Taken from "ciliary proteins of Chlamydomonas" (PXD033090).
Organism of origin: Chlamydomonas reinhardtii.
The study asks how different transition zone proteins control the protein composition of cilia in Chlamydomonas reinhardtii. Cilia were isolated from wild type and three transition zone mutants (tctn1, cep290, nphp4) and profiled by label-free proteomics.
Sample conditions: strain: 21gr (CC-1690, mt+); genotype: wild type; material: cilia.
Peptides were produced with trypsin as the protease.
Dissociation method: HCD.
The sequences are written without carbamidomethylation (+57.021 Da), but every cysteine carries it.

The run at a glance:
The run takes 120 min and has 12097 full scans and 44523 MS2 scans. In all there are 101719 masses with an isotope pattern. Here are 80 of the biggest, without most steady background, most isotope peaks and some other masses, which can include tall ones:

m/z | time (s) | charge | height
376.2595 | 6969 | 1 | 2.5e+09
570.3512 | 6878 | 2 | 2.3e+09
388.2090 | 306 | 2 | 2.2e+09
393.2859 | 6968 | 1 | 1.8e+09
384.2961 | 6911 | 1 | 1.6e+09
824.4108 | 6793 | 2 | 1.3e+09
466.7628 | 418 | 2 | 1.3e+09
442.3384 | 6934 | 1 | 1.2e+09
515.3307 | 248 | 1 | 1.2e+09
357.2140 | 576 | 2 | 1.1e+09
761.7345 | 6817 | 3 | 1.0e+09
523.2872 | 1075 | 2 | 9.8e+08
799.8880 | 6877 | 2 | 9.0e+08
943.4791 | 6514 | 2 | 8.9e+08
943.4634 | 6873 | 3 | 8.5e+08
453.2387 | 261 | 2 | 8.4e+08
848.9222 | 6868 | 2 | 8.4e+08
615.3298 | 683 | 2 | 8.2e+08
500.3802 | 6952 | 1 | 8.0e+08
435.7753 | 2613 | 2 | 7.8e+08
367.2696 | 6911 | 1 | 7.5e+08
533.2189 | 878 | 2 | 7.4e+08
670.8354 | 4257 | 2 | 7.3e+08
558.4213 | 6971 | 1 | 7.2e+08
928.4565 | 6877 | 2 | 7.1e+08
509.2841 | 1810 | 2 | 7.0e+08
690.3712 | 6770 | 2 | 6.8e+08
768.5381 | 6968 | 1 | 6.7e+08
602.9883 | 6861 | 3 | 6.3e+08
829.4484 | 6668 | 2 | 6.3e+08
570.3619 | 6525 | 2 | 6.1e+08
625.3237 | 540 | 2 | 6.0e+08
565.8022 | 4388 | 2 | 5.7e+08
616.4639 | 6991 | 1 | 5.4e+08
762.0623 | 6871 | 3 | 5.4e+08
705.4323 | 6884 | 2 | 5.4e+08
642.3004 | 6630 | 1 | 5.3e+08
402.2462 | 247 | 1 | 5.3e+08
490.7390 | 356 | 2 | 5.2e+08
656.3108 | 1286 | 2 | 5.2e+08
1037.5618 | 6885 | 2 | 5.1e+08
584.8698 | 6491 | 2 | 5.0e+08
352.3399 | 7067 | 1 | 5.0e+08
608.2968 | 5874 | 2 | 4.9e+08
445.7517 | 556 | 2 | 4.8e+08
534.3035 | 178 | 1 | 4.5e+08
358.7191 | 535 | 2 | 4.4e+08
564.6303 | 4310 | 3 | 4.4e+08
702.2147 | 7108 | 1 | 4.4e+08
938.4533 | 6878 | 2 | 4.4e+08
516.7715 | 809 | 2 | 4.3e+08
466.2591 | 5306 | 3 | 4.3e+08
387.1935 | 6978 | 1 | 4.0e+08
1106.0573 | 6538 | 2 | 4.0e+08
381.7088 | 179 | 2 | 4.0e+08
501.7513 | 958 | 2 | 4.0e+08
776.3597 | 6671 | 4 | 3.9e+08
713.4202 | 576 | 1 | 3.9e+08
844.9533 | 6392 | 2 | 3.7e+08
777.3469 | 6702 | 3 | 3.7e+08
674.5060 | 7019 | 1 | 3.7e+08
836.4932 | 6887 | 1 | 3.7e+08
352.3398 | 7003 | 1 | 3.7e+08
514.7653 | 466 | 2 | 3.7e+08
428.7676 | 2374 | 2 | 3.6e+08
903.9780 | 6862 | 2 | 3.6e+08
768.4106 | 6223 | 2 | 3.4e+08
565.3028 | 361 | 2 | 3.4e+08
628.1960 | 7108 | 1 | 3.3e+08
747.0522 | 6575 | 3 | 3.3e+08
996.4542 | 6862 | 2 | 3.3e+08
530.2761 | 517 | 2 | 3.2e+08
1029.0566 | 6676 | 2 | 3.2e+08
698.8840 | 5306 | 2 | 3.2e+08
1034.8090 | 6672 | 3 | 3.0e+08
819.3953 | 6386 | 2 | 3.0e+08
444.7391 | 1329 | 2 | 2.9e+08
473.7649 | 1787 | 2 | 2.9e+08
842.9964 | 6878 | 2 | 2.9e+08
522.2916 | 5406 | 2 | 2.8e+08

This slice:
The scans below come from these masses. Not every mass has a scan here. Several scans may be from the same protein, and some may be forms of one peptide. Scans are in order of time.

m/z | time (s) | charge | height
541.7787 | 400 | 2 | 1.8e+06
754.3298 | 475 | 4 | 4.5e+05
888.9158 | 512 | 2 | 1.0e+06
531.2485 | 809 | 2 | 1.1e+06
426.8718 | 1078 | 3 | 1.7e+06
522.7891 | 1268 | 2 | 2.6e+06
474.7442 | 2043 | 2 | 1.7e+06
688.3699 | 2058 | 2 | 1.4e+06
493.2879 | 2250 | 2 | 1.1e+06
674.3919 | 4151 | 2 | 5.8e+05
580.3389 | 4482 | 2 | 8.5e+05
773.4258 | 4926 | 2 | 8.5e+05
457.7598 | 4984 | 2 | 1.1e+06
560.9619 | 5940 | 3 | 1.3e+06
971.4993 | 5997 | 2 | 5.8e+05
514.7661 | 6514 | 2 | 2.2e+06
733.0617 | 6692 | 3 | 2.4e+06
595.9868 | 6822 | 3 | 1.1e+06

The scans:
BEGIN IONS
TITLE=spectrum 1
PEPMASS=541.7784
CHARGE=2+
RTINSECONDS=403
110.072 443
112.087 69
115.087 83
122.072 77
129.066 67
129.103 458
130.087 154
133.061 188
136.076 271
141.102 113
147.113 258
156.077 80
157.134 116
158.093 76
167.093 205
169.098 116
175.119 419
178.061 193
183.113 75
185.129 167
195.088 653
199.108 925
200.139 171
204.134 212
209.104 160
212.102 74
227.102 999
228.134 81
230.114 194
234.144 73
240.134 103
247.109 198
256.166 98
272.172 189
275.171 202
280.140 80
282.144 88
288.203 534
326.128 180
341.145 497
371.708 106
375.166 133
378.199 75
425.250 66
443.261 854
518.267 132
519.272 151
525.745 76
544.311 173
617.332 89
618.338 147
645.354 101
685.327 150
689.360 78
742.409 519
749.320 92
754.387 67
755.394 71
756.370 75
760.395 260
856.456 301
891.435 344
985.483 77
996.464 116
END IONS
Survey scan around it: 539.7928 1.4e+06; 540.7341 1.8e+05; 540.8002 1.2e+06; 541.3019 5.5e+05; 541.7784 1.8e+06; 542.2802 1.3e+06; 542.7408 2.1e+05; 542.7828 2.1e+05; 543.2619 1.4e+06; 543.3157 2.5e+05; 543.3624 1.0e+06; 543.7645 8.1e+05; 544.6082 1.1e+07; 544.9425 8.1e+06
Fragment annotation:
- 147.11: y1 +K
- 204.13: y2 +G
- 275.17: y3 +A
- 443.26: y5 +PA
- 544.31: y6 +T
- 645.35: y7 +T
- 742.41: y8 +P
- 371.71: y8^2
- 856.46: y9 +N
- 227.10: b2 +PE
- 341.15: b3 +N
- 129.10: y1-H2O
- 130.09: y1-NH3
- 199.11: a2
- 240.13: int PAA
Call: PENPTTPAAGK
Posterior probability: 0.99
Protein: Uncharacterized protein (CHLRE_13g562250v5, A0A2K3CZ11)

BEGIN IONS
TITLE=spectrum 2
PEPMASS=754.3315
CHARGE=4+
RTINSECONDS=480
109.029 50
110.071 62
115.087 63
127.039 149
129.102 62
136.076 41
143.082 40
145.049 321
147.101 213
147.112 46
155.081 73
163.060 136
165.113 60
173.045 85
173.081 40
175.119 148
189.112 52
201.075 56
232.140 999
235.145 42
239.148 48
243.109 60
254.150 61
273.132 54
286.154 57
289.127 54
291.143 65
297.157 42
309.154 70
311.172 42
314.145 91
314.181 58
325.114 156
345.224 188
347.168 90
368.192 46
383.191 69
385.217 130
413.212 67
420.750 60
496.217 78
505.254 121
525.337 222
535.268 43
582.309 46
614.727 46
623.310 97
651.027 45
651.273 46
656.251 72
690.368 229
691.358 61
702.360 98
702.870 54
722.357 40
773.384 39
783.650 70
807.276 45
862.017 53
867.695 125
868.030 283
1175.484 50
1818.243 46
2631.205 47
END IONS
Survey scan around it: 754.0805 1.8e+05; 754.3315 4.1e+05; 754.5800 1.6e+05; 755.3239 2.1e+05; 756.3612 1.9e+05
Fragment annotation:
- 175.12: y1 +R
- 232.14: y2 +G
- 347.17: y3 +D
- 807.28: y7
- 867.70: y26^3
- 143.08: b2 +AA
- 314.15: b5 +GGG
- 413.21: b6 +V
- 115.09: a2
- 286.15: a5
- 385.22: a6
- 243.11: int AGGG
- 254.15: int GVP
- 311.17: int GGVP
- 110.07: Imm-H
- 868.03: y26^3 M+1
Call: AAGGGVPGVGAGVGGHHSHSHPAHDDDDDDGR selected as M+1
Posterior probability: 0.60
Protein: Uncharacterized protein (CHLRE_13g562250v5, A0A2K3CZ11), if the peptide is right

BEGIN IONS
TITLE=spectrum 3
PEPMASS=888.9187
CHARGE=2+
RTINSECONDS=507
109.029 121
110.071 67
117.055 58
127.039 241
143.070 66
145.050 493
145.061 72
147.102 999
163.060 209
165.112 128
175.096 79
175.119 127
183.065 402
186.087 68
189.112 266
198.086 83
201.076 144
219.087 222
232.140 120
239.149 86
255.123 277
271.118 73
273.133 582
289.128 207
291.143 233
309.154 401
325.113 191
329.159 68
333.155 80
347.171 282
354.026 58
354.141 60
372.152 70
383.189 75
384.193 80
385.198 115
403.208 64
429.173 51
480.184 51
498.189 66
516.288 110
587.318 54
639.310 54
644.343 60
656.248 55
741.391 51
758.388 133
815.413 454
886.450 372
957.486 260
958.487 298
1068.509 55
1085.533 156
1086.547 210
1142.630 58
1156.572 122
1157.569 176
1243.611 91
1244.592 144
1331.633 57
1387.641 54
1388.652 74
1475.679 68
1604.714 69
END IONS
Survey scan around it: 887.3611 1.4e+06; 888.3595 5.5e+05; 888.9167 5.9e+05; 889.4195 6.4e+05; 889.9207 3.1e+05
Fragment annotation:
- 175.12: y1 +R
- 232.14: y2 +G
- 516.29: y6
- 587.32: y7 +A
- 644.34: y8 +G
- 758.39: y10 +GG
- 815.41: y11 +G
- 886.45: y12 +A
- 957.49: y13 +A
- 1085.53: y14 +Q
- 1156.57: y15 +A
- 1243.61: y16 +S
- 1387.64: y18 +GS
- 145.06: b2 +GS
- 1068.51: y14-NH3
- 198.09: b3-H2O
- 372.15: b5-H2O
- 429.17: b6-H2O
- 186.09: int AGG
- 958.49: y13 M+1
- 1388.65: y18 M+1
Call: GSASSGSSAQAAGGGGAGGGLGR
Posterior probability: 0.99
Protein: Uncharacterized protein (CHLRE_13g562250v5, A0A2K3CZ11)

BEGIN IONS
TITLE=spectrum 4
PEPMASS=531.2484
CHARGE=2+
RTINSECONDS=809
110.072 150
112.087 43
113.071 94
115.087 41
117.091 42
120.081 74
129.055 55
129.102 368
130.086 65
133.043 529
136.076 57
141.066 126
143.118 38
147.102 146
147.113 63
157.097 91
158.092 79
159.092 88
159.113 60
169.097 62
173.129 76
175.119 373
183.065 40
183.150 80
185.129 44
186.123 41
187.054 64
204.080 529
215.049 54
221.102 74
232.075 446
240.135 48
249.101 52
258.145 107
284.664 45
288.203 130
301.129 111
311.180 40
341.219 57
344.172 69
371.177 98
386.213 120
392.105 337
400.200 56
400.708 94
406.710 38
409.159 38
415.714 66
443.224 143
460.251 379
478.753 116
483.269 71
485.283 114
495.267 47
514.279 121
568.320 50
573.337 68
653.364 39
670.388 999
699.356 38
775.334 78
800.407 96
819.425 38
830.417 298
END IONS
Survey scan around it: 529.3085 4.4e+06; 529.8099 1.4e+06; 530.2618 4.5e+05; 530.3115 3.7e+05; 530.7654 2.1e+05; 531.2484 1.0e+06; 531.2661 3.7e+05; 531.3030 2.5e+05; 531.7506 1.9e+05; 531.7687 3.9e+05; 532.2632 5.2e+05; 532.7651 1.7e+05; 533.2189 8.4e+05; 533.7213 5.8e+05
Fragment annotation:
- 175.12: y1 +R
- 460.25: y4 +PST
- 573.34: y5 +L
- 670.39: y6 +P
- 830.42: y7 +C
- 415.71: y7^2
- 232.08: b2 +CA
- 392.11: b3 +C
- 158.09: y1-NH3
- 443.22: y4-NH3
- 653.36: y6-NH3
- 406.71: y7-H2O^2
- 133.04: a1
- 204.08: a2
- 371.18: int CPL
- 112.09: Imm-R-NH3
Call: CACPLPSTR
Posterior probability: 0.99
Protein: Uncharacterized protein (CHLRE_13g562250v5, A0A2K3CZ11)

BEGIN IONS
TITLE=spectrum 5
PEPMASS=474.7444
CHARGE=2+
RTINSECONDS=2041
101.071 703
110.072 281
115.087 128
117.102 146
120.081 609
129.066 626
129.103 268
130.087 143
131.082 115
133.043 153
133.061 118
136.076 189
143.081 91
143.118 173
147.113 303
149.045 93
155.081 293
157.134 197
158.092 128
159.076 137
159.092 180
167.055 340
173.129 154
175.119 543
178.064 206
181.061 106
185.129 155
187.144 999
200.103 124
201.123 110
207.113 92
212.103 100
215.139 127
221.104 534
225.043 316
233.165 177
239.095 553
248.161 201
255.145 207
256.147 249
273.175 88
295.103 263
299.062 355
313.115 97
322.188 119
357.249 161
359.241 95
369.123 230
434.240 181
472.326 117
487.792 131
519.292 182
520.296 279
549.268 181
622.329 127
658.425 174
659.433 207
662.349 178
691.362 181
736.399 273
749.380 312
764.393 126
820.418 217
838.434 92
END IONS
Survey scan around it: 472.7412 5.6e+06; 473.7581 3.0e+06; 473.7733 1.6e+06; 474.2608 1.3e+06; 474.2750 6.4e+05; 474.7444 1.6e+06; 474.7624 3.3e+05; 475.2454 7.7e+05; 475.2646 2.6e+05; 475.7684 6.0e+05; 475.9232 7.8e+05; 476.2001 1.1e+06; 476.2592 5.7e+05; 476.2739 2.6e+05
Fragment annotation:
- 147.11: y1 +K
- 248.16: y2 +T
- 434.24: y3 +W
- 549.27: y4 +D
- 662.35: y5 +L
- 749.38: y6 +S
- 820.42: y7 +A
- 129.07: b2 +GA
- 200.10: b3 +A
- 129.10: y1-H2O
- 130.09: y1-NH3
- 101.07: a2
- 159.09: Imm-W
Call: GAASLDWTK
Posterior probability: 0.99
Protein: Uncharacterized protein (CHLRE_13g562250v5, A0A2K3CZ11)

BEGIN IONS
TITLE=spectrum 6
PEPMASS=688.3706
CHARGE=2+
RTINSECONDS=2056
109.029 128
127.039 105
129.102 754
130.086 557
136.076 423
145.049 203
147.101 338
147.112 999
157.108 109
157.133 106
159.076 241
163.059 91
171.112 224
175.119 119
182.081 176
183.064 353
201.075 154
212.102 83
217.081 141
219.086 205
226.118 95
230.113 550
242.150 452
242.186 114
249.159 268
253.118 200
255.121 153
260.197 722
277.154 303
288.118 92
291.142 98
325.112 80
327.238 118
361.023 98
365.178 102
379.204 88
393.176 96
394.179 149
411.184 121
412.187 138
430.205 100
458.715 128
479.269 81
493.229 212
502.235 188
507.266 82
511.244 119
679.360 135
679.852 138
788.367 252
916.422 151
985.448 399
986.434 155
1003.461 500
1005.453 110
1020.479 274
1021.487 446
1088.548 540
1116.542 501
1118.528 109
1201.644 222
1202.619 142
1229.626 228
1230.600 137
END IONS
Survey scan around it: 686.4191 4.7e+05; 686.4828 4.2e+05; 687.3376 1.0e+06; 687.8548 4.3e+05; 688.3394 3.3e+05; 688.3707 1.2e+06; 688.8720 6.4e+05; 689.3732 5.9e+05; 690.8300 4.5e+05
Fragment annotation:
- 147.11: y1 +K
- 260.20: y2 +L
- 788.37: b7
- 430.21: b8^2 +A
- 916.42: b9 +G
- 458.72: b9^2
- 1003.46: b10 +S
- 502.24: b10^2
- 1116.54: b11 +I
- 1229.63: b12 +L
- 129.10: y1-H2O
- 130.09: y1-NH3
- 242.19: y2-H2O
- 1202.62: y12-NH3
- 985.45: b10-H2O
- 986.43: b10-NH3
- 493.23: b10-H2O^2
- 1088.55: a11
- 679.36: prec-H2O^2
- 679.85: prec-NH3^2
- 136.08: Imm-Y
Call: RPGNYAEAGSILK
Posterior probability: 0.99
Protein: Uncharacterized protein (CHLRE_13g562250v5, A0A2K3CZ11)

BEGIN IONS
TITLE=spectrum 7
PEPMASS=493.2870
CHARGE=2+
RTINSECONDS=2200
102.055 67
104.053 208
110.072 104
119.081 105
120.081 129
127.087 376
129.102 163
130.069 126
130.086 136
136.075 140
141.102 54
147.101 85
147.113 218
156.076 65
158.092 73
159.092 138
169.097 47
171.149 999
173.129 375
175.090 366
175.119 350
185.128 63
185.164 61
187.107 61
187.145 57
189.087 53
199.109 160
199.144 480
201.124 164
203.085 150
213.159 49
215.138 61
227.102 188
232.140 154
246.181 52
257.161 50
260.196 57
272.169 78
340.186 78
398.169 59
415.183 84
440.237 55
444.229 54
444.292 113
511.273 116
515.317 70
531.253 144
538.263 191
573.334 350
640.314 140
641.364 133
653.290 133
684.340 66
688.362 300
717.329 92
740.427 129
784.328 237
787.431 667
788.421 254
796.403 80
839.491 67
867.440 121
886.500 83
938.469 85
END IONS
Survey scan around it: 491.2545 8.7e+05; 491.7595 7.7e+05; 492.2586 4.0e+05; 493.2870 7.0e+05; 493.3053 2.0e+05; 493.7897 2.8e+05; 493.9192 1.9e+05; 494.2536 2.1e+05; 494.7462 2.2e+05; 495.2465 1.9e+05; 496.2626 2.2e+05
Fragment annotation:
- 175.12: y1 +R
- 444.29: y4 +AVV
- 573.33: y5 +E
- 688.36: y6 +D
- 787.43: y7 +V
- 886.50: y8 +V
- 199.14: b2 +VV
- 158.09: y1-NH3
- 257.16: y2-NH3
- 171.15: a2
- 415.18: int VDEA
- 102.06: Imm-E
Call: VVVDEAVVR
Posterior probability: 0.99
Protein: Uncharacterized protein (CHLRE_13g562250v5, A0A2K3CZ11)
Probably co-isolated: MAPELAAGVEAHQR (3+), giving b2 203.09, y3 440.24, y4 511.27, y5 640.31, b7 684.34, y7 796.40, y8 867.44

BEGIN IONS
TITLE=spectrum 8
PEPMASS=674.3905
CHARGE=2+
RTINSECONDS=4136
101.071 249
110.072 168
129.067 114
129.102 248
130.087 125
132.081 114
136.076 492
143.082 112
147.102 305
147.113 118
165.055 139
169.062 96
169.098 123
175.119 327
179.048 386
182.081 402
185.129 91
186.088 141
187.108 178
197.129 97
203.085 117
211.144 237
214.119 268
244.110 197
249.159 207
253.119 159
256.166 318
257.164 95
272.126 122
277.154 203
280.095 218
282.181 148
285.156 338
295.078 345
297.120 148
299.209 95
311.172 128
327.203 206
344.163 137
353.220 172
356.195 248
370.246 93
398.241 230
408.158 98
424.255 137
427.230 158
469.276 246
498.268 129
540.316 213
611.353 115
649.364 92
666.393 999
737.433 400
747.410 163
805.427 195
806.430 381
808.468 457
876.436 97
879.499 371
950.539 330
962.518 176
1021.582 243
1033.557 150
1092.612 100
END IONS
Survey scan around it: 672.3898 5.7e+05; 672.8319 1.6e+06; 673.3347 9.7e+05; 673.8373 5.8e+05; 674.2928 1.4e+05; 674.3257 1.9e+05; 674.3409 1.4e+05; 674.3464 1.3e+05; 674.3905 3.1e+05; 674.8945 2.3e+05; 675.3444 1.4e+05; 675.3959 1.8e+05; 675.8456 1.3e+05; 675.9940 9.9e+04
Fragment annotation:
- 175.12: y1 +R
- 666.39: y6
- 737.43: y7 +A
- 808.47: y8 +A
- 879.50: y9 +A
- 950.54: y10 +A
- 1021.58: y11 +A
- 1092.61: y12 +A
- 143.08: b2 +AA
- 256.17: b3 +L
- 327.20: b4 +A
- 398.24: b5 +A
- 469.28: b6 +A
- 540.32: b7 +A
- 611.35: b8 +A
- 257.16: y2-NH3
- 649.36: y6-NH3
- 299.21: a4
- 370.25: a5
- 214.12: int AAA
- 285.16: int AAAA
- 311.17: int AAAP
Call: AALAAAAAAPPTPVR
Posterior probability: 0.99
Protein: Uncharacterized protein (CHLRE_13g562250v5, A0A2K3CZ11)

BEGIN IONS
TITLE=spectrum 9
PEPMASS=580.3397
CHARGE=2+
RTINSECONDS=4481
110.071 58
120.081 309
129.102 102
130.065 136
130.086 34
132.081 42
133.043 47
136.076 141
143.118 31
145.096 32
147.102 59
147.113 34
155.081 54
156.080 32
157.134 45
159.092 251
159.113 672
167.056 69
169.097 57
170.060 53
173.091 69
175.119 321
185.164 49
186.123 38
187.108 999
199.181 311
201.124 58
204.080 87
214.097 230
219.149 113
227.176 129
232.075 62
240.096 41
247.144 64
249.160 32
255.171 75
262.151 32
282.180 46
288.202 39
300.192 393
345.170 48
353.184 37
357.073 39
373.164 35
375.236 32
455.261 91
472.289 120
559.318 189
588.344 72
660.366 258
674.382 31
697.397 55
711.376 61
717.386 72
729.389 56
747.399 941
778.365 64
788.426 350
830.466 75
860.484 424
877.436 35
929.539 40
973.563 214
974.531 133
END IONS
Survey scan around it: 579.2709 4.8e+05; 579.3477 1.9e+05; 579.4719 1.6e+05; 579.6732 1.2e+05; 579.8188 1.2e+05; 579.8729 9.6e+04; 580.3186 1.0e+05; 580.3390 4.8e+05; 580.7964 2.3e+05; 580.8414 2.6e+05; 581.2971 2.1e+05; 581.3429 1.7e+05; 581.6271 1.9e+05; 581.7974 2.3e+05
Fragment annotation:
- 175.12: y1 +R
- 288.20: y2 +L
- 375.24: y3 +S
- 472.29: y4 +P
- 559.32: y5 +S
- 660.37: y6 +T
- 747.40: y7 +S
- 860.48: y8 +L
- 973.56: y9 +L
- 187.11: b2 +SV
- 300.19: b3 +L
- 455.26: y4-NH3
- 729.39: y7-H2O
- 169.10: b2-H2O
- 282.18: b3-H2O
- 159.11: a2
- 199.18: int LL-CO
- 201.12: int LS
- 227.18: int LL
Call: SVLLSTSPSLR
Posterior probability: 0.99
Protein: Uncharacterized protein (CHLRE_13g562250v5, A0A2K3CZ11)

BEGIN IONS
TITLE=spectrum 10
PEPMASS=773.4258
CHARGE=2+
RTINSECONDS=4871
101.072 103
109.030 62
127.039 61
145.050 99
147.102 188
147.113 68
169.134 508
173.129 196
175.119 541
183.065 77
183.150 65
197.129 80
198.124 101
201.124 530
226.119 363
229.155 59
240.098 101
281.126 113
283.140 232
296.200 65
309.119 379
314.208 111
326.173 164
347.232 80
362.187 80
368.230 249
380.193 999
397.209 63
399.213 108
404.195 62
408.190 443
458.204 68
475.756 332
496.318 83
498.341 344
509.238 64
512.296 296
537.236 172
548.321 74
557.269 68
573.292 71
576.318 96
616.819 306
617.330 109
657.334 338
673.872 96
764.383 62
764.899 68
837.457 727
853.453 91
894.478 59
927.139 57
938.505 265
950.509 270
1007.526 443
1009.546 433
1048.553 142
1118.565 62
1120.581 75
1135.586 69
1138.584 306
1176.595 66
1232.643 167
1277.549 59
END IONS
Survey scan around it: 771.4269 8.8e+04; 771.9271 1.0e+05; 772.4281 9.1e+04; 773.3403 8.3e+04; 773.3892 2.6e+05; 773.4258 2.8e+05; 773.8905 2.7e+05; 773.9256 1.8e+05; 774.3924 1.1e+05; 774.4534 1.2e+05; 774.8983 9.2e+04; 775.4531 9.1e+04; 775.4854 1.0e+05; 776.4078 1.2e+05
Fragment annotation:
- 175.12: y1 +R
- 657.33: y6
- 853.45: y8 +PV
- 950.51: y9 +P
- 475.76: y9^2
- 1007.53: y10 +G
- 1135.59: y11 +Q
- 1232.64: y12 +P
- 616.82: y12^2
- 201.12: b2 +TV
- 314.21: b3 +L
- 1118.57: y11-NH3
- 296.20: b3-H2O
- 173.13: a2
- 283.14: int PQG
- 380.19: int PQGP
- 576.32: int PQGPPV
- 101.07: Imm-Q
Call: TVLPQGPPVPAQADR
Posterior probability: 0.99
Protein: Uncharacterized protein (CHLRE_13g562250v5, A0A2K3CZ11)

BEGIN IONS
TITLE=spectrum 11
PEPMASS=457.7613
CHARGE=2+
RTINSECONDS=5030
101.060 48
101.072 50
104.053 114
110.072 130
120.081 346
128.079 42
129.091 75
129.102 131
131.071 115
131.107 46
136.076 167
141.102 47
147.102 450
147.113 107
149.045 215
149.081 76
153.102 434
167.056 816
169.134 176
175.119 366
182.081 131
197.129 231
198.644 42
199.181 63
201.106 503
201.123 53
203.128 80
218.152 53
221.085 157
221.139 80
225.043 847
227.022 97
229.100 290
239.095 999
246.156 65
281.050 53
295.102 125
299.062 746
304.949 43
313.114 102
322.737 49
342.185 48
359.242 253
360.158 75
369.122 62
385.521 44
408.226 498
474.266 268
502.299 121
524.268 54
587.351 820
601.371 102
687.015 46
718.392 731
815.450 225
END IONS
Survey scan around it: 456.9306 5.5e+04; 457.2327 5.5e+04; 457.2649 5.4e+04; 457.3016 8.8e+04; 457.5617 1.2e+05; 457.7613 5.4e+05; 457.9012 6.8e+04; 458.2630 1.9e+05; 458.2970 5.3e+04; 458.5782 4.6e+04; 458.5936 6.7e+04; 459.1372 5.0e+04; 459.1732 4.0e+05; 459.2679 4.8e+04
Fragment annotation:
- 175.12: y1 +R
- 246.16: y2 +A
- 359.24: y3 +L
- 474.27: y4 +D
- 587.35: y5 +L
- 718.39: y6 +M
- 815.45: y7 +P
- 408.23: y7^2
- 197.13: b2 +VP
- 169.13: a2
- 342.19: int PML
- 360.16: int MLD
- 104.05: Imm-M
Call: VPMLDLAR
Posterior probability: 0.99
Protein: Uncharacterized protein (CHLRE_13g562250v5, A0A2K3CZ11)

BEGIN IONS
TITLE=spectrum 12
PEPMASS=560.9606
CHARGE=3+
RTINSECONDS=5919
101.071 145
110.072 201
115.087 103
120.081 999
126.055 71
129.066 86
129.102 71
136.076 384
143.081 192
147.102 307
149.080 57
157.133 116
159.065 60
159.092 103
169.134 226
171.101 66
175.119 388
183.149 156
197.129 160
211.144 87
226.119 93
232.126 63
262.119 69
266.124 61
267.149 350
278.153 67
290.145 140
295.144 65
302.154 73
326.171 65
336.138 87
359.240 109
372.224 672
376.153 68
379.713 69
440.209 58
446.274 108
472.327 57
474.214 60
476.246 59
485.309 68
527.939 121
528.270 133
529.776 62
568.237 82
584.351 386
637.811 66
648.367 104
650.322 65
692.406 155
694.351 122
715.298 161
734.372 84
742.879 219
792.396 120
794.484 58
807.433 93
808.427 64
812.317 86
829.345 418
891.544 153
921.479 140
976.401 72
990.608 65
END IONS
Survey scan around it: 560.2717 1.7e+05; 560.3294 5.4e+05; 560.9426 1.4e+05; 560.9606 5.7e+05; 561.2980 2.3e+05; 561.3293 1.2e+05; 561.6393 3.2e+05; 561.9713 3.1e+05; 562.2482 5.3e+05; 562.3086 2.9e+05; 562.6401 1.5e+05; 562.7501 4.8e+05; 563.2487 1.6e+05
Fragment annotation:
- 175.12: y1 +R
- 359.24: y3 +AL
- 472.33: y4 +L
- 692.41: y6 +GY
- 807.43: y7 +D
- 921.48: y8 +N
- 529.78: y9^2 +H
- 637.81: y11^2 +DT
- 694.35: y12^2 +L
- 742.88: y13^2 +P
- 527.94: y14^3 +P
- 197.13: b2 +VP
- 734.37: y13-NH3^2
- 169.13: a2
- 326.17: int PLD
- 110.07: Imm-H
- 136.08: Imm-Y
- 528.27: y14^3 M+1
Call: VPPLDTHNDGYLALR
Posterior probability: 0.99
Protein: Uncharacterized protein (CHLRE_13g562250v5, A0A2K3CZ11)

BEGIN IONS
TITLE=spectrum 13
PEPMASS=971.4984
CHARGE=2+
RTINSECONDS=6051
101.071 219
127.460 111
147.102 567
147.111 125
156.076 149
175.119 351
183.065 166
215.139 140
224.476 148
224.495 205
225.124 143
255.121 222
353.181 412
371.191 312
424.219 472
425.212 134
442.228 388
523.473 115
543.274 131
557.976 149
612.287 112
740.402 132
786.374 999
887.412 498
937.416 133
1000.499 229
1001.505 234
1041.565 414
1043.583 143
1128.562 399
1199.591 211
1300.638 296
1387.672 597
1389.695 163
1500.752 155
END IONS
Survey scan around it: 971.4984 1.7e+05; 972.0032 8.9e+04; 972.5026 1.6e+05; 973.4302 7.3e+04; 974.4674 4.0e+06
Fragment annotation:
- 175.12: y1 +R
- 786.37: y7
- 887.41: y8 +T
- 1000.50: y9 +L
- 1128.56: y10 +Q
- 1199.59: y11 +A
- 1300.64: y12 +T
- 1387.67: y13 +S
- 1500.75: y14 +L
- 371.19: b3 +ELQ
- 442.23: b4 +A
- 225.12: b2-H2O
- 353.18: b3-H2O
- 424.22: b4-H2O
- 215.14: a2
- 101.07: Imm-Q
- 1001.51: y9 M+1
Call: ELQALSTAQLTPEQAADR
Posterior probability: 0.99
Protein: Uncharacterized protein (CHLRE_13g562250v5, A0A2K3CZ11)

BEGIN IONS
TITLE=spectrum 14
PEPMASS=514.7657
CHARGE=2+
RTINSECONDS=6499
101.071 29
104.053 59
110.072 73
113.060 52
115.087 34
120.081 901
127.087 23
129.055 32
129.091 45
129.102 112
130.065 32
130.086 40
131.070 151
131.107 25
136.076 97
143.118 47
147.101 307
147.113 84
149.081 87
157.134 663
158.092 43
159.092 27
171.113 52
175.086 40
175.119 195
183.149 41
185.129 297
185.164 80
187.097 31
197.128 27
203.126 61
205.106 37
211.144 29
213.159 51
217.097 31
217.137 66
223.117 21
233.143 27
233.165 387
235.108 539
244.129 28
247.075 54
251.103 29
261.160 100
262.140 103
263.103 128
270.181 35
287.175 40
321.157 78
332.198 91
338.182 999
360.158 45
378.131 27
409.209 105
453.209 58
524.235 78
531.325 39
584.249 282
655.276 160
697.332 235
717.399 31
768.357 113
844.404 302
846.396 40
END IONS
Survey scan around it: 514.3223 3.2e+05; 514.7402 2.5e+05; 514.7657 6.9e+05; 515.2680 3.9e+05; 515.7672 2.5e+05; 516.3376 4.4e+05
Fragment annotation:
- 175.12: y1 +R
- 338.18: y2 +Y
- 453.21: y3 +D
- 584.25: y4 +M
- 697.33: y5 +I
- 844.40: y6 +F
- 185.13: b2 +AL
- 332.20: b3 +F
- 158.09: y1-NH3
- 321.16: y2-NH3
- 157.13: a2
- 233.17: int LF-CO
- 247.08: int MD
- 261.16: int LF
- 360.16: int IMD
- 104.05: Imm-M
- 120.08: Imm-F
- 136.08: Imm-Y
Call: ALFIMDYR
Posterior probability: 0.99
Protein: Uncharacterized protein (CHLRE_13g562250v5, A0A2K3CZ11)

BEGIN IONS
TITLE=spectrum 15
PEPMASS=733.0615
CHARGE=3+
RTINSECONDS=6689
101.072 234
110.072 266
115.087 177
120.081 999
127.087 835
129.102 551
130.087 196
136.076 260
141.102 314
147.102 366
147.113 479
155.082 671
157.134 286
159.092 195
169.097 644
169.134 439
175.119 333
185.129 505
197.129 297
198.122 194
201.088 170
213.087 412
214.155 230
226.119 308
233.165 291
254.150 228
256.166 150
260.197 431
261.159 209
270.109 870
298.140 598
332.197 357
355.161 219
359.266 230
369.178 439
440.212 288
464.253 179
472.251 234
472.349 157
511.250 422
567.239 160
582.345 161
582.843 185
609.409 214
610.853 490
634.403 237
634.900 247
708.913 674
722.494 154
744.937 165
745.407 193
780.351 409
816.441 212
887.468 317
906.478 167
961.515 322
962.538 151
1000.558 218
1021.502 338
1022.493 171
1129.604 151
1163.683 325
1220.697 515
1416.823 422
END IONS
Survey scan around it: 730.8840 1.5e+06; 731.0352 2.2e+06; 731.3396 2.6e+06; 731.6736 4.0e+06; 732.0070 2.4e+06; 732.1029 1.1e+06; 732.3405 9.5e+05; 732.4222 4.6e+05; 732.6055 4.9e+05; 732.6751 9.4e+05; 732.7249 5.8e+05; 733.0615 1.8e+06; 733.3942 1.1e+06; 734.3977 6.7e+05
Fragment annotation:
- 147.11: y1 +K
- 260.20: y2 +L
- 359.27: y3 +V
- 472.35: y4 +L
- 609.41: y5 +H
- 722.49: y6 +L
- 1163.68: y10
- 582.35: y10^2
- 1220.70: y11 +G
- 610.85: y11^2
- 1416.82: y13 +PV
- 708.91: y13^2
- 155.08: b2 +GP
- 270.11: b3 +D
- 567.24: b6 +PAE
- 780.35: b9 +AAA
- 129.10: y1-H2O
- 130.09: y1-NH3
- 127.09: a2
- 254.15: int PVG
- 298.14: int PAE
- 369.18: int PAEA
- 440.21: int PAEAA
- 511.25: int PAEAAA
- 101.07: Imm-Q
- 110.07: Imm-H
- 582.84: y10^2 M+1
Call: GPDPAEAAAPVGPSQELHLVLK selected as M+1
Posterior probability: 0.99
Protein: Uncharacterized protein (CHLRE_13g562250v5, A0A2K3CZ11)

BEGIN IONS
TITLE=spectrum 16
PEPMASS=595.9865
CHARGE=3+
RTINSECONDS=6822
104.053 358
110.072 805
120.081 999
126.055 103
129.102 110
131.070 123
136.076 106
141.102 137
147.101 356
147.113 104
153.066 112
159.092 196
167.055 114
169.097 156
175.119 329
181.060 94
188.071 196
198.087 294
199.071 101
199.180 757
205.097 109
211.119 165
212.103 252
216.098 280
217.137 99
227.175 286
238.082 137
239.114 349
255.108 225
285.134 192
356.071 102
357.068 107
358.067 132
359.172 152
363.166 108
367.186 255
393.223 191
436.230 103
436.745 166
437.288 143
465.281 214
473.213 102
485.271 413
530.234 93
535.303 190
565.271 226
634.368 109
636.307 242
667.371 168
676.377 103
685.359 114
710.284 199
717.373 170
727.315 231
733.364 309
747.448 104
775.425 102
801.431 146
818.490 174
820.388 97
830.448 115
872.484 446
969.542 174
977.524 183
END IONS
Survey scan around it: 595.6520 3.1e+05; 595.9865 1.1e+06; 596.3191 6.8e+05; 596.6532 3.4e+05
Fragment annotation: no ion series assigned
Call: none found

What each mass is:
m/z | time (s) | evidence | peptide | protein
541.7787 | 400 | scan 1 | PENPTTPAAGK | Uncharacterized protein (A0A2K3CZ11)
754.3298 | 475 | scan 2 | AAGGGVPGVGAGVGGHHSHSHPAHDDDDDDGR selected as M+1 (uncertain) | Uncharacterized protein (A0A2K3CZ11), if the peptide is right
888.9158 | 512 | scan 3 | GSASSGSSAQAAGGGGAGGGLGR | Uncharacterized protein (A0A2K3CZ11)
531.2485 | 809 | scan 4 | CACPLPSTR | Uncharacterized protein (A0A2K3CZ11)
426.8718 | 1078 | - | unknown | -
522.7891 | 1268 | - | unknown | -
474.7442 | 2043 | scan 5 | GAASLDWTK | Uncharacterized protein (A0A2K3CZ11)
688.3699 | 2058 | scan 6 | RPGNYAEAGSILK | Uncharacterized protein (A0A2K3CZ11)
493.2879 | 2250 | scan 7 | VVVDEAVVR | Uncharacterized protein (A0A2K3CZ11)
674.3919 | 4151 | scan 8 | AALAAAAAAPPTPVR | Uncharacterized protein (A0A2K3CZ11)
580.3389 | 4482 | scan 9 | SVLLSTSPSLR | Uncharacterized protein (A0A2K3CZ11)
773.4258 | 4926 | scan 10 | TVLPQGPPVPAQADR | Uncharacterized protein (A0A2K3CZ11)
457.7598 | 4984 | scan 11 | VPMLDLAR | Uncharacterized protein (A0A2K3CZ11)
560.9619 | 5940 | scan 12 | VPPLDTHNDGYLALR | Uncharacterized protein (A0A2K3CZ11)
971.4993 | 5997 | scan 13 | ELQALSTAQLTPEQAADR | Uncharacterized protein (A0A2K3CZ11)
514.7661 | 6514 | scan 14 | ALFIMDYR | Uncharacterized protein (A0A2K3CZ11)
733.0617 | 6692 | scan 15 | GPDPAEAAAPVGPSQELHLVLK selected as M+1 | Uncharacterized protein (A0A2K3CZ11)
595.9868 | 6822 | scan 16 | unknown | -

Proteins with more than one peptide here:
- Scans 1, 3, 4, 5, 6, 7, 8, 9, 10, 11, 12, 13, 14 and 15: 14 peptides of Uncharacterized protein (CHLRE_13g562250v5, A0A2K3CZ11). These scans cover residues 7-28, 242-250, 291-305, 359-369, 598-605, 624-645, 650-658, 670-677, 764-786, 897-914, 966-976, 1140-1154 and 1364-1378 of its 1471 residues. Scan 2 may belong here too.